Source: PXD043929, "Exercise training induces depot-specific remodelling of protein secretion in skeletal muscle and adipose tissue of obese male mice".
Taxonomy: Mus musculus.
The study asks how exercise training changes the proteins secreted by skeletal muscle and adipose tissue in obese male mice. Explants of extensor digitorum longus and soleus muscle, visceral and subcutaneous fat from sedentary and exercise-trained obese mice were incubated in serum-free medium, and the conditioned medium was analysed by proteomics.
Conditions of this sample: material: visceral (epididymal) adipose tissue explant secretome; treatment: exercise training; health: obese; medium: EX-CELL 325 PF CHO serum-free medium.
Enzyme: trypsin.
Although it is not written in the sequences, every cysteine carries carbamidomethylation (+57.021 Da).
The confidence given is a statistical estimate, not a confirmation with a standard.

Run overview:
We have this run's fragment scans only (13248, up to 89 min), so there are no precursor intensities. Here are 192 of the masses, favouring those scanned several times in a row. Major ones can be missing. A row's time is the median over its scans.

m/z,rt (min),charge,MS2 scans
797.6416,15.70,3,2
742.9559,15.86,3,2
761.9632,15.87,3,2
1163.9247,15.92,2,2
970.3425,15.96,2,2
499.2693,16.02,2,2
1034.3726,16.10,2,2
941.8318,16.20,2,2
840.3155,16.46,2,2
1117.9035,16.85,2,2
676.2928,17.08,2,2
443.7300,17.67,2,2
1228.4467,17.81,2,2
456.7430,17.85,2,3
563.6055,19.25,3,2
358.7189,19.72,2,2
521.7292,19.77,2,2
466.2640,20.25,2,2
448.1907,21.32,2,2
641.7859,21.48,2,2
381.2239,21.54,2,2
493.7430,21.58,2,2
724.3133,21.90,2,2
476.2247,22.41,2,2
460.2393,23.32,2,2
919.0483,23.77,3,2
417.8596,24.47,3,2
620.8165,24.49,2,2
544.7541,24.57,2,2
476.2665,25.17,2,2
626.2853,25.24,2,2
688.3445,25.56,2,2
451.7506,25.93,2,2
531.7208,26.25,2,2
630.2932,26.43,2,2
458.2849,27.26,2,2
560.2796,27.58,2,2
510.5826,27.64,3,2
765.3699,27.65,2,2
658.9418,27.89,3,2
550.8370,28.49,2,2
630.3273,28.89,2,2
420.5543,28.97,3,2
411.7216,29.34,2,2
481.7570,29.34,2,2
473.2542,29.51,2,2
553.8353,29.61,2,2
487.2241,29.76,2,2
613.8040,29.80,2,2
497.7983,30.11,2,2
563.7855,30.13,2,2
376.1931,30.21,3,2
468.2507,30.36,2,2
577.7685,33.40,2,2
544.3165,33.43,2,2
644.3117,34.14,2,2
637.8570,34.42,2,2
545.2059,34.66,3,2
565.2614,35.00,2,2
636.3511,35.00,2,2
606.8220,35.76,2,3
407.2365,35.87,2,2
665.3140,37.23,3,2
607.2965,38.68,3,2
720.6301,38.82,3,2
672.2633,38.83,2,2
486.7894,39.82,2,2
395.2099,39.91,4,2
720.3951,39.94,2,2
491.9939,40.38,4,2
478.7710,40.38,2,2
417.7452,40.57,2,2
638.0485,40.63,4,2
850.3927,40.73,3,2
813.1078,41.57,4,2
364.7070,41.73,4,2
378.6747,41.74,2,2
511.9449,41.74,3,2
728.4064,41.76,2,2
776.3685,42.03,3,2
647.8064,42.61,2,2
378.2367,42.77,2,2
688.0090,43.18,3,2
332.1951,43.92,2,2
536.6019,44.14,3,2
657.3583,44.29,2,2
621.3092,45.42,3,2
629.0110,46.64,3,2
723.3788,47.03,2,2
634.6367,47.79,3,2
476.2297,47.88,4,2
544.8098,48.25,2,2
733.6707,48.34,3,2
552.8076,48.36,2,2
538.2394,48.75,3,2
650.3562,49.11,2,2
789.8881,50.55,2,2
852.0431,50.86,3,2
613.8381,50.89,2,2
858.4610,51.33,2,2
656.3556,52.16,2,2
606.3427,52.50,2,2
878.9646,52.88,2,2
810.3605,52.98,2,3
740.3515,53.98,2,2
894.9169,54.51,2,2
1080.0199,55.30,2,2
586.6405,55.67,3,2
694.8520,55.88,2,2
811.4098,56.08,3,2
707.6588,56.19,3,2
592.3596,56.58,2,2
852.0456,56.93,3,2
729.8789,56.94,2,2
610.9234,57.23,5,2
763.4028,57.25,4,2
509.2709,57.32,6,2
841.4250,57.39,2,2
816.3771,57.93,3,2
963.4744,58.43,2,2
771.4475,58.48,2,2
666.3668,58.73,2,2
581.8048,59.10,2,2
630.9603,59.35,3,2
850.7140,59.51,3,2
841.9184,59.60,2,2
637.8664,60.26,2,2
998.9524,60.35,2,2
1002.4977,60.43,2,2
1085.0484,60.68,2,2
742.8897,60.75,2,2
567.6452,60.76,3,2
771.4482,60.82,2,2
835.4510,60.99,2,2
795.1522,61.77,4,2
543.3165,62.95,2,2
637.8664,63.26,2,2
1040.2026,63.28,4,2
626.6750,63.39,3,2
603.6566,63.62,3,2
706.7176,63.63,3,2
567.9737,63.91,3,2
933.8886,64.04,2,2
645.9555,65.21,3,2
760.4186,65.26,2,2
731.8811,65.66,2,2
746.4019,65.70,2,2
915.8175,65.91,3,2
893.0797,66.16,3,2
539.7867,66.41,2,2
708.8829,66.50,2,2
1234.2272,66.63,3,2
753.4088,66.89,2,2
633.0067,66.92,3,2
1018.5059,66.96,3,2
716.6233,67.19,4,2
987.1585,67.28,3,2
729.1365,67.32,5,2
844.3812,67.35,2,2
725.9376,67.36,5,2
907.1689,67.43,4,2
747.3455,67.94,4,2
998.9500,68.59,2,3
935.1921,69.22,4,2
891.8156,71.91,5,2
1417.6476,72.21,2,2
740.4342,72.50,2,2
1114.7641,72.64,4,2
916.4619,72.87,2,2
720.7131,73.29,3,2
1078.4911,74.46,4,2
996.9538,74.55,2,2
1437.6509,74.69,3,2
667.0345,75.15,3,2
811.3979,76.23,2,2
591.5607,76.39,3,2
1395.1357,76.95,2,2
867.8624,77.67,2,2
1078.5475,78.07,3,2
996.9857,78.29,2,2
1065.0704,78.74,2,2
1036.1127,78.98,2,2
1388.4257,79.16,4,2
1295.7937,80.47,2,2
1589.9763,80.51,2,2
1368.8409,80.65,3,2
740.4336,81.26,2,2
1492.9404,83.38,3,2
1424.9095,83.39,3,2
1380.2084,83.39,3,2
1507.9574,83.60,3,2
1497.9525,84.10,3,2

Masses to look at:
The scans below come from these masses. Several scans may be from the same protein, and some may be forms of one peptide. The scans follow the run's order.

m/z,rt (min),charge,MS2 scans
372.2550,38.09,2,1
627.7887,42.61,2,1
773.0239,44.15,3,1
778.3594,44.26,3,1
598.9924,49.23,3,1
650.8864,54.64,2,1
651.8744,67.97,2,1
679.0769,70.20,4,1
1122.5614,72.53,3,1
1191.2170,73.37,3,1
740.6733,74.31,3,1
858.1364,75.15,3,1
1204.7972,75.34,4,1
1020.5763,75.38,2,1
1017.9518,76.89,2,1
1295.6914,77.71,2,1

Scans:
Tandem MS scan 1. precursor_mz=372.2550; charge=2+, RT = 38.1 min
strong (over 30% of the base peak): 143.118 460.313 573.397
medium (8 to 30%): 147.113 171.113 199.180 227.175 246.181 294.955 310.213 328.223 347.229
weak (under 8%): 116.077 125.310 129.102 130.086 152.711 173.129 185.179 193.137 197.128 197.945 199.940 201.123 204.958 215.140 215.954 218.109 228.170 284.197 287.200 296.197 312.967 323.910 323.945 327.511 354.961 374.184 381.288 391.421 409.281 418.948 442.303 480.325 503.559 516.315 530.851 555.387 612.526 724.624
What each peak is: y1 147.113; y2 246.181; y3 347.229; y4 460.313; y5 573.397; y5^2 287.200; b2 171.113; b3 284.197; y1-18 129.102; y1-17 130.086; y2-18 228.170; y4-18 442.303; y5-18 555.387; a2 143.118; internal-TV-28 173.129; internal-LT-18 197.128; internal-LI-28 199.180; internal-TV 201.123; internal-LT 215.140; internal-LI 227.175; internal-ILT-18 310.213; internal-ILT 328.223
Sequence: GLILTVK
Estimated confidence: almost certain, 99%
Also possible: none
From: Phenazine biosynthesis-like domain-containing protein 1 (Pbld1, Q9DCG6) (or a close relative)

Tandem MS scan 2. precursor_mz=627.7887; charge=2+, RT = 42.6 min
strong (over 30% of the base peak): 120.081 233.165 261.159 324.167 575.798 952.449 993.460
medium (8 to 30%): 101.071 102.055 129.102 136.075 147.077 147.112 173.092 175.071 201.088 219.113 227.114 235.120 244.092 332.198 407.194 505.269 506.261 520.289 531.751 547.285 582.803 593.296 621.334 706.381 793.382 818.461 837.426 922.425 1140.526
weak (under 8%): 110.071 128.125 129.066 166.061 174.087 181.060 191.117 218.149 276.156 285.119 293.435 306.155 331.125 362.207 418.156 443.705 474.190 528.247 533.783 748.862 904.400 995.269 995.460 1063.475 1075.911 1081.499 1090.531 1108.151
What each peak is: y1 147.112; y2 276.156; y3 407.194; y4 506.261; y5 593.296; y6 706.381; y7 837.426; y8 952.449; b2 175.071; b4 418.156; y1-18 129.102; y9-17 1063.475; y9-18^2 531.751; b3-18 285.119; a2 147.077; internal-SQD 331.125; imm Q 101.071; imm E 102.055
Sequence: SSQDMLSVMEK
Estimated confidence: almost certain, 99%
Also possible: none
From: Plasma protease C1 inhibitor (Serping1, P97290)

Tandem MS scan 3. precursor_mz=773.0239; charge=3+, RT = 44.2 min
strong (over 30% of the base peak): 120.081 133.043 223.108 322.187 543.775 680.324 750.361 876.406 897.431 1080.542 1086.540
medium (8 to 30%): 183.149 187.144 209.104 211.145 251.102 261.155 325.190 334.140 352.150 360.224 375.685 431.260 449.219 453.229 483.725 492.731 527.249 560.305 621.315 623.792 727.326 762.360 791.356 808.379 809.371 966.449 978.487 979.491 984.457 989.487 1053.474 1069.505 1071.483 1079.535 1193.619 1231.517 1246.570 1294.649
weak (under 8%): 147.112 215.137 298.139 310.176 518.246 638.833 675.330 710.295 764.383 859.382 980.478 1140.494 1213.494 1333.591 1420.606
What each peak is: y1 147.112; y2 261.155; y3 360.224; y4 431.260; y5 560.305; y6 675.330; y7 762.360; y8 876.406; y9 989.487; y10 1086.540; y10^2 543.775; y11 1246.570; y11^2 623.792; y12 1333.591; b2 209.104; b3 322.187; b4 453.229; b6 621.315; b7 750.361; b7^2 375.685; b8 897.431; b8^2 449.219; b9 984.457; b9^2 492.731; b10 1071.483; b11 1231.517; y8-17 859.382; y10-17 1069.505; b9-18 966.449; b9-18^2 483.725; b10-18 1053.474; b10-18^2 527.249; b11-18 1213.494; internal-PL-28 183.149; internal-PL 211.145; internal-PAE 298.139; imm F 120.081; imm C(cam) 133.043
Sequence: AHIMPAEFSSCPLNSDEAVNK
Estimated confidence: almost certain, 99%
Also possible: none
From: Ester hydrolase C11orf54 homolog (Q91V76)

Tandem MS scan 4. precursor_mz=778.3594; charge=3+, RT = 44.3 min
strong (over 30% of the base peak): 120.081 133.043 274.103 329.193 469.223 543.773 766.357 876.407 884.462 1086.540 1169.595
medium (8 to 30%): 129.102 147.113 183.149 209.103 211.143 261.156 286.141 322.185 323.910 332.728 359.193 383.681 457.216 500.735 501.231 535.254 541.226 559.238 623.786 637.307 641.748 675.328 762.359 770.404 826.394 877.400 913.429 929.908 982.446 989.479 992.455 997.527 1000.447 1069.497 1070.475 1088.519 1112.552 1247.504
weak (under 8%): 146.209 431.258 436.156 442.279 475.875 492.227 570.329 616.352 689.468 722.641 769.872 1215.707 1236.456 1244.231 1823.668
Against scan 3, the neutral mass is about 16.01 Da heavier. Recurring here: scan 3's y4, y6, y7, y8, y9, y10, y10^2 and y11^2. Shifted by that mass, divided by the ion's charge: that scan's b6 to 637.307, b7 to 766.357, b7^2 to 383.681, b8 to 913.429, b8^2 to 457.216.
What each peak is: y1 147.113; y2 261.156; y4 431.258; y6 675.328; y7 762.359; y8 876.407; y9 989.479; y10 1086.540; y10^2 543.773; y11^2 623.786; b2 209.103; b3 322.185; b4 469.223; b6 637.307; b7 766.357; b7^2 383.681; b8 913.429; b8^2 457.216; b9 1000.447; b9^2 500.735; b11 1247.504; y1-18 129.102; y10-17^2 535.254; b9-18 982.446; b10-18 1069.497; internal-PL-28 183.149; internal-PL 211.143; imm F 120.081; imm C(cam) 133.043
Sequence: AHIM(ox)PAEFSSCPLNSDEAVNK
Estimated confidence: almost certain, 99%
Also possible: none
From: Ester hydrolase C11orf54 homolog (Q91V76)

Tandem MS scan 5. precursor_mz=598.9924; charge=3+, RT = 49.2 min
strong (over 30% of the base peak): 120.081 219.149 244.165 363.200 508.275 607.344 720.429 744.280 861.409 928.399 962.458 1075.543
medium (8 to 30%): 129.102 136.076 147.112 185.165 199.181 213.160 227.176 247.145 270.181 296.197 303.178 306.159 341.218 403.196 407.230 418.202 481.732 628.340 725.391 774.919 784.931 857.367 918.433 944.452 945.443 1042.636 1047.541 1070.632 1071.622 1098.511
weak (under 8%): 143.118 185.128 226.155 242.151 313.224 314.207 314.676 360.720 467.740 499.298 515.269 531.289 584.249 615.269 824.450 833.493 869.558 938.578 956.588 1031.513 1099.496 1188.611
What each peak is: y1 147.112; y2 244.165; y3 407.230; y4 508.275; y5 607.344; y6 720.429; y6^2 360.720; y12^2 725.391; y13^2 774.919; y14^2 824.450; b2 247.145; b7 861.409; b8 962.458; b8^2 481.732; b9 1075.543; y1-18 129.102; y2-18 226.155; b8-18 944.452; a2 219.149; a9 1047.541; internal-IV-28 185.165; internal-II-28 199.181; internal-IV 213.160; internal-II 227.176; internal-IVT-18 296.197; internal-IVT 314.207; imm F 120.081; imm Y 136.076
Sequence: FVVRDEDTIIVTYPK
Estimated confidence: almost certain, 99%
Also possible: none
From: Sulfotransferase 2A8 (Sult2a8, Q8BGL3)

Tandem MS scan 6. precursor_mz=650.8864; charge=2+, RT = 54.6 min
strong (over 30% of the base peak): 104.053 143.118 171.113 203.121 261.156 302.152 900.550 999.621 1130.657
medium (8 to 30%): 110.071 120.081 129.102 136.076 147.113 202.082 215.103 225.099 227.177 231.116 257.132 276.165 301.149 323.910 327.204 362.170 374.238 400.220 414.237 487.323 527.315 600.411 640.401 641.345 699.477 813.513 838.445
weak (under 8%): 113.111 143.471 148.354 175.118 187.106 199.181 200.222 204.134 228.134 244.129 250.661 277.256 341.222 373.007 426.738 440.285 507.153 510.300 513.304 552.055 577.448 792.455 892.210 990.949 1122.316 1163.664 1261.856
What each peak is: y1 147.113; y2 261.156; y3 374.238; y4 487.323; y5 600.411; y6 699.477; y7 813.513; y8 900.550; y9 999.621; y10 1130.657; b2 171.113; b3 302.152; y1-18 129.102; y2-17 244.129; a2 143.118; internal-VS 187.106; internal-LL-28 199.181; internal-SN 202.082; internal-VM-28 203.121; internal-LL 227.177; internal-IN 228.134; internal-VM 231.116; internal-VSN 301.149; internal-NVL 327.204; internal-VSNV 400.220; internal-SNVL 414.237; internal-NVLL 440.285; imm M 104.053
Sequence: AVMVSNVLLINK
Estimated confidence: almost certain, 99%
Also possible: none
From: Guanine deaminase (Gda, Q9R111)

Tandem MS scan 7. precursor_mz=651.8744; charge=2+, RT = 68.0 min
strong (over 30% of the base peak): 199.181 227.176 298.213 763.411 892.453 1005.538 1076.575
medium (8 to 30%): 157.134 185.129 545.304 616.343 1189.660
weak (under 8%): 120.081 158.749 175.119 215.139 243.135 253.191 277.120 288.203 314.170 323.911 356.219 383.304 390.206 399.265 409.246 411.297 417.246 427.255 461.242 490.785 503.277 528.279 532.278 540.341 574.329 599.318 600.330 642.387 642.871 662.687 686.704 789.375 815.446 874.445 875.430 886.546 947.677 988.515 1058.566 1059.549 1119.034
What each peak is: y1 175.119; y2 288.203; y3 417.246; y4 545.304; y5 616.343; y6 763.411; y7 892.453; y8 1005.538; y8^2 503.277; y9 1076.575; y10 1189.660; b2 227.176; b3 298.213; b4 411.297; b5 540.341; y4-17 528.279; y5-17 599.318; y7-18 874.445; y7-17 875.430; y8-17 988.515; y9-18 1058.566; y9-17 1059.549; a2 199.181; a4 383.304; p-18^2 642.871; internal-LA-28 157.134; internal-LA 185.129; internal-LE-28 215.139; internal-LE 243.135; internal-EF 277.120; internal-ALE 314.170; internal-LEF 390.206; internal-LALE 427.255; internal-ALEF 461.242; imm F 120.081
Sequence: LLALEFAQELR
Estimated confidence: almost certain, 99%
Also possible: none
From: Urocanate hydratase (Uroc1, Q8VC12)

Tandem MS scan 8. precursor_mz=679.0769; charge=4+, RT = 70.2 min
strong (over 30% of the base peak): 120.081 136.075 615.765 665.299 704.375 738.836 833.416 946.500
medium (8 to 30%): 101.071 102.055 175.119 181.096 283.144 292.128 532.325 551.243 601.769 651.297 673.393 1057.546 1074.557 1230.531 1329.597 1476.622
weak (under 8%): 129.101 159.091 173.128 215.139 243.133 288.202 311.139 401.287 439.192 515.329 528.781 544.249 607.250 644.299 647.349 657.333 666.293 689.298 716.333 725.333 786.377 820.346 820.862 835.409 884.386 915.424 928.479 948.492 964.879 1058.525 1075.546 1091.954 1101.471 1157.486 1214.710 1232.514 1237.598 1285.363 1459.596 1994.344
What each peak is: y1 175.119; y2 288.202; y3 401.287; y4 532.325; y5 647.349; y6 704.375; y7 833.416; y8 946.500; y9 1074.557; b4 544.249; b5 657.333; b6 786.377; b7 915.424; b9 1101.471; b9^2 551.243; b10 1230.531; b10^2 615.765; b11 1329.597; b11^2 665.299; b12^2 738.836; b14^2 884.386; y8-18 928.479; y9-18^2 528.781; b10-17^2 607.250; internal-IE-28 215.139; internal-IE 243.133; internal-FY-28 283.144; internal-YQ 292.128; internal-FY 311.139; imm Q 101.071; imm E 102.055; imm F 120.081; imm Y 136.075
Sequence: KDYHIEEGEEVFYQLEGDMILR
Estimated confidence: almost certain, 99%
Also possible: none
From: 3-hydroxyanthranilate 3,4-dioxygenase (Haao, Q78JT3)

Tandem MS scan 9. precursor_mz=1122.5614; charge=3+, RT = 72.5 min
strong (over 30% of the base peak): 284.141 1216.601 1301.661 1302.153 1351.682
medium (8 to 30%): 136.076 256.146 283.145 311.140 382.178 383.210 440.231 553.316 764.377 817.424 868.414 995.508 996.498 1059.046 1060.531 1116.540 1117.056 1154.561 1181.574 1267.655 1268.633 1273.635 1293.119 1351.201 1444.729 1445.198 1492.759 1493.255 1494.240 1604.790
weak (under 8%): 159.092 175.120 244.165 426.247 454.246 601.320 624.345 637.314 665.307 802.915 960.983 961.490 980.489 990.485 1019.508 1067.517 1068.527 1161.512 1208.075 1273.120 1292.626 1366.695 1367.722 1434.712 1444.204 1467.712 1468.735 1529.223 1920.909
What each peak is: y1 175.120; y6 817.424; y7 980.489; y8 1067.517; y9 1154.561; y10 1267.655; y11 1366.695; y13 1604.790; y13^2 802.915; y17^2 960.983; y19^2 1059.046; y20^2 1116.540; y22^2 1216.601; y23^2 1273.120; y24^2 1301.661; y25^2 1351.201; y26^2 1444.204; y27^2 1492.759; y27^3 995.508; b2 311.140; b3 382.178; b5 665.307; b6 764.377; y22-17^2 1208.075; y24-18^2 1292.626; y24-17^2 1293.119; a2 283.145; a5 637.314; internal-PW-28 256.146; internal-PW 284.141; internal-PWV 383.210; internal-PWVG 440.231; internal-APWV 454.246; internal-PWVGI 553.316; imm Y 136.076; imm W 159.092; y17^2 M+1 961.490; y8 M+1 1068.527; y24^2 M+1 1302.153; y27^2 M+1 1493.255
Sequence: YFAPWVGIAEDPVTGSAHTVLSSYWSQQLR
Estimated confidence: almost certain, 99%
Also possible: none
From: Phenazine biosynthesis-like domain-containing protein 1 (Pbld1, Q9DCG6)

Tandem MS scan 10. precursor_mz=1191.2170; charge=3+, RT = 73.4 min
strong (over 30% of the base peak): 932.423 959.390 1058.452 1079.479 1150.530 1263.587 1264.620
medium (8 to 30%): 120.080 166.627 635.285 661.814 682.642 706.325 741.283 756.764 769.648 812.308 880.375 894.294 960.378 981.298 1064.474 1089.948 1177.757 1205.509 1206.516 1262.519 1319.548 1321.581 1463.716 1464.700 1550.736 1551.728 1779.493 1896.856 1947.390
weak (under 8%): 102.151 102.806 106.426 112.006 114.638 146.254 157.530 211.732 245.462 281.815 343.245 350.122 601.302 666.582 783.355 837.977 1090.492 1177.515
What each peak is: y5 635.285; y6 706.325; y8 932.423; y9 1079.479; y10 1150.530; y11 1263.587; y13 1463.716; y14 1550.736; b7 741.283; b8 812.308; b9 959.390; b10 1058.452; b11 1205.509; b12 1262.519; b13 1319.548; y27-17^2 1464.700; b21-17^2 1089.948; a11 1177.515; imm F 120.080; b11 M+1 1206.516; y14 M+1 1551.728
Sequence: ADHSSENAFVFGGPFLTDESSLLAFPEATEEEK
Estimated confidence: highly likely, 85%
Also possible: none
From: Carboxylesterase 3A (Ces3a, Q63880)

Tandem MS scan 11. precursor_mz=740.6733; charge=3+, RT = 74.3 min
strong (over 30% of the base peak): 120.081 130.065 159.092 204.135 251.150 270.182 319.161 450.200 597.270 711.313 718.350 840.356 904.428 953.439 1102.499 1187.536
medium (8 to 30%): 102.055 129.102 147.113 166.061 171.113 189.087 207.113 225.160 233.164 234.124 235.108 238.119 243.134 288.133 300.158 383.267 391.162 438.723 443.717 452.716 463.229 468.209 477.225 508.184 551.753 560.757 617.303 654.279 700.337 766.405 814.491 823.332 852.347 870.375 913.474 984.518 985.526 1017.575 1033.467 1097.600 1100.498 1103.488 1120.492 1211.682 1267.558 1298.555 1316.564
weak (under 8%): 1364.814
What each peak is: y1 147.113; y2 204.135; y3 319.161; y4 450.200; y5 597.270; y6 711.313; y7 840.356; y8 953.439; y8^2 477.225; y9 1100.498; y10 1187.536; b2 251.150; b4 463.229; b6 617.303; b7 718.350; b8 904.428; b8^2 452.716; b9 1033.467; b10 1120.492; b10^2 560.757; b11 1267.558; y1-18 129.102; y7-17 823.332; y11-18 1298.555; b7-18 700.337; b8-18^2 443.717; b10-18 1102.499; b10-18^2 551.753; internal-SF-28 207.113; internal-SF 235.108; internal-LE 243.134; internal-TW 288.133; internal-ENF 391.162; internal-PDPGT 468.209; internal-NFMD 508.184; imm E 102.055; imm F 120.081; imm W 159.092
Sequence: LHPDPGTWESFLENFMDGK
Estimated confidence: almost certain, 99%
Also possible: none
From: Sulfotransferase (Sult1a1, E9QNL5)

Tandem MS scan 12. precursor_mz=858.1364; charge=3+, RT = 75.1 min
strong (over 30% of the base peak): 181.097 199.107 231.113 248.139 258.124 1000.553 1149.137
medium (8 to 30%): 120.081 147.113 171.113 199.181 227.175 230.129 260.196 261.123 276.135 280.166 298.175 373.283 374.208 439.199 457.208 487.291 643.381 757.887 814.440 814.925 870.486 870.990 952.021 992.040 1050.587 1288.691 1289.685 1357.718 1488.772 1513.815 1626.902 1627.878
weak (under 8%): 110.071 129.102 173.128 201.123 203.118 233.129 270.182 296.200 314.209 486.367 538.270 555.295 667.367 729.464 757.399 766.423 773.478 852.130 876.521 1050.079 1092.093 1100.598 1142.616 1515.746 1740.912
What each peak is: y1 147.113; y2 260.196; y3 373.283; y4 486.367; y6 729.464; y7 876.521; y9 1142.616; y11 1357.718; y13 1513.815; y13^2 757.399; y14 1626.902; y15^2 870.486; y16^2 952.021; y17^2 1000.553; y18^2 1050.079; y19^2 1100.598; y20^2 1149.137; y20^3 766.423; b2 276.135; y1-18 129.102; y17-17^2 992.040; y19-17^2 1092.093; b2-18 258.124; b4-17 457.208; b5-18 555.295; a2 248.139; p-18^3 852.130; internal-LG 171.113; internal-TV-28 173.128; internal-PT-18 181.097; internal-PT 199.107; internal-LL-28 199.181; internal-TV 201.123; internal-LL 227.175; internal-PY-28 233.129; internal-PY 261.123; internal-LGV 270.182; internal-PTV-18 280.166; internal-PTV 298.175; internal-PYL 374.208; internal-PYLL 487.291; internal-PYLLGV 643.381; imm H 110.071; imm F 120.081; y15^2 M+1 870.990; y18^2 M+1 1050.587
Sequence: QFPTVPYLLGVTNHEFGWLLLK
Estimated confidence: almost certain, 99%
Also possible: none
From: Carboxylesterase 3A (Ces3a, Q63880) (or a close relative)

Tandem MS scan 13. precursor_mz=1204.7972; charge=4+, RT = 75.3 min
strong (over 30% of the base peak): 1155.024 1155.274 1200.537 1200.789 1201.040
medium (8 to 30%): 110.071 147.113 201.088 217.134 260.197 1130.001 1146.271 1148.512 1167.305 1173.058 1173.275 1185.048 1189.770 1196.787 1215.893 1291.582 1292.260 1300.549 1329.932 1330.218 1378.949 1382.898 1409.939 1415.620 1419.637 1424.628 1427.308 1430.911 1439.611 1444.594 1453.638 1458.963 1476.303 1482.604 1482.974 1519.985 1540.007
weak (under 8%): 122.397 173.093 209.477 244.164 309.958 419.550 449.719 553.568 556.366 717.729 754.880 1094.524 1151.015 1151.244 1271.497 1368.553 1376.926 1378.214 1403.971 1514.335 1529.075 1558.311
What each peak is: no ion series assigned
Sequence: unidentified

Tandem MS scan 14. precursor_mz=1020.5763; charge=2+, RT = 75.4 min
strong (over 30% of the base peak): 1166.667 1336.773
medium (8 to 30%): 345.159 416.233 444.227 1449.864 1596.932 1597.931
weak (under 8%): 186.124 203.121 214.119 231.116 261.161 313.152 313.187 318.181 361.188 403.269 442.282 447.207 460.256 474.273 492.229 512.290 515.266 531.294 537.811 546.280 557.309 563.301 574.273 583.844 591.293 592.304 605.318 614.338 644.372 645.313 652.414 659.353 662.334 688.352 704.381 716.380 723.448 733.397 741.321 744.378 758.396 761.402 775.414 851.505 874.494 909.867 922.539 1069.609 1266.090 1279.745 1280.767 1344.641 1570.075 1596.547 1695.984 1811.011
What each peak is: y4 442.282; y6 652.414; y7 723.448; y8 851.505; y9 922.539; y10 1069.609; y11 1166.667; y11^2 583.844; y12 1279.745; y13 1336.773; y14 1449.864; y15 1596.932; y16 1695.984; b2 231.116; b3 345.159; b4 444.227; b5 591.293; b6 704.381; b7 761.402; b8 874.494; b5-17 574.273; b7-17 744.378; a2 203.121; a4 416.233; a5 563.301; internal-VN-28 186.124; internal-VN 214.119; internal-FL 261.161; internal-VNV 313.187; internal-FLG 318.181; internal-NVF 361.188; internal-VNVF 460.256; internal-NVFL 474.273; y15 M+1 1597.931
Sequence: MVNVFLGIPFAQAPLGPLR
Estimated confidence: almost certain, 99%
Also possible: none
From: Carboxylesterase 3A (Ces3a, Q63880)

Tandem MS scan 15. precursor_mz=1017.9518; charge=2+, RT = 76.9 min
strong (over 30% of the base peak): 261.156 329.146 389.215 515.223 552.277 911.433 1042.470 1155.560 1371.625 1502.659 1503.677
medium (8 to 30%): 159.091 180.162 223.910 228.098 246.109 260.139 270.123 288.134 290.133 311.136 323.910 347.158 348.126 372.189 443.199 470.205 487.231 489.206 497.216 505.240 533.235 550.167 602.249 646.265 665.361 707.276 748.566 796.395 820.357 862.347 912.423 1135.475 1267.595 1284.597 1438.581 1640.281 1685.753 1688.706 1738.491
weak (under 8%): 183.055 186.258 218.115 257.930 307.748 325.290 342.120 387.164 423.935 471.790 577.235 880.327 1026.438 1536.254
What each peak is: y3 261.156; y4 389.215; y5 552.277; y6 665.361; y7 796.395; y8 911.433; y9 1042.470; y10 1155.560; y11 1284.597; y12 1371.625; y13 1502.659; b3 246.109; b4 347.158; b5 533.235; y4-17 372.189; b3-18 228.098; b4-18 329.146; b5-18 515.223; b6-18 646.265; b8-18 862.347; a3 218.115; a5 505.240; internal-TW-28 260.139; internal-TW-18 270.123; internal-TW 288.134; internal-MSE 348.126; imm W 159.091
Sequence: SGTTWMSEIMDMIYQGGK
Estimated confidence: almost certain, 99%
Also possible: none
From: Sulfotransferase (Sult1a1, E9QNL5)

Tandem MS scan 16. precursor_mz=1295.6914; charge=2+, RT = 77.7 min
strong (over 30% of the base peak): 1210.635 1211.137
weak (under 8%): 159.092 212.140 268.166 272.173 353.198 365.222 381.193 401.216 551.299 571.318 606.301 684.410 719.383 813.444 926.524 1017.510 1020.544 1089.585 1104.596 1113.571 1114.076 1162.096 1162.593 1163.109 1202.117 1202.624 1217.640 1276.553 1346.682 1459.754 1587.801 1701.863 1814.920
What each peak is: y2 272.173; y3 401.216; y5 571.318; y6 684.410; y7 813.444; y8 926.524; y9 1089.585; y10 1217.640; y11 1346.682; y12 1459.754; y14 1701.863; y17^2 1020.544; y18^2 1113.571; y19^2 1162.096; y20^2 1210.635; b3 268.166; b4 365.222; b5 551.299; y18-18^2 1104.596; y20-17^2 1202.117; internal-PPW 381.193; internal-PPWPQ 606.301; internal-PPWPQL 719.383; imm W 159.092; y18^2 M+1 1114.076; y19^2 M+1 1162.593; y20-17^2 M+1 1202.624; y20^2 M+1 1211.137
Sequence: GLPPWPQLNQLEQYLEIGLEPR
Estimated confidence: almost certain, 99%
Also possible: none
From: Carboxylesterase 3A (Ces3a, Q63880)

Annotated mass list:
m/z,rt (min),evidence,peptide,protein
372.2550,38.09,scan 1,GLILTVK,Pbld1 (or a close relative)
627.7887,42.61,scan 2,SSQDMLSVMEK,Serping1
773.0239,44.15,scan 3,AHIMPAEFSSCPLNSDEAVNK,Ester hydrolase C11orf54 homolog (Q91V76)
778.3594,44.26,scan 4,AHIM(ox)PAEFSSCPLNSDEAVNK,Ester hydrolase C11orf54 homolog (Q91V76)
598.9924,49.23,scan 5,FVVRDEDTIIVTYPK,Sult2a8
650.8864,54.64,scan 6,AVMVSNVLLINK,Gda
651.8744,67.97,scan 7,LLALEFAQELR,Uroc1
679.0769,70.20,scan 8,KDYHIEEGEEVFYQLEGDMILR,Haao
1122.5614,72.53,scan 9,YFAPWVGIAEDPVTGSAHTVLSSYWSQQLR,Pbld1
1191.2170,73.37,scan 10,ADHSSENAFVFGGPFLTDESSLLAFPEATEEEK,Ces3a
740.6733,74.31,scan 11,LHPDPGTWESFLENFMDGK,Sult1a1
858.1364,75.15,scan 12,QFPTVPYLLGVTNHEFGWLLLK,Ces3a (or a close relative)
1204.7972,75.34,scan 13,no label,-
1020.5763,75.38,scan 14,MVNVFLGIPFAQAPLGPLR,Ces3a
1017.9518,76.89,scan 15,SGTTWMSEIMDMIYQGGK,Sult1a1
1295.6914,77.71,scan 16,GLPPWPQLNQLEQYLEIGLEPR,Ces3a

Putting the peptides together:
- Scans 1 and 9: 2 peptides of Phenazine biosynthesis-like domain-containing protein 1 (Pbld1, Q9DCG6). These scans cover residues 195-201 and 217-246 of its 288 residues. 1 of the peptides could also come from a close relative.
- Scans 10, 12, 14 and 16: 4 peptides of Carboxylesterase 3A (Ces3a, Q63880). These scans cover residues 59-77, 333-354, 458-490 and 513-534 of its 571 residues. 1 of the peptides could also come from a close relative.
- Scans 11 and 15: 2 peptides of Sulfotransferase (Sult1a1, E9QNL5). These scans cover residues 52-69 and 151-169 of its 298 residues.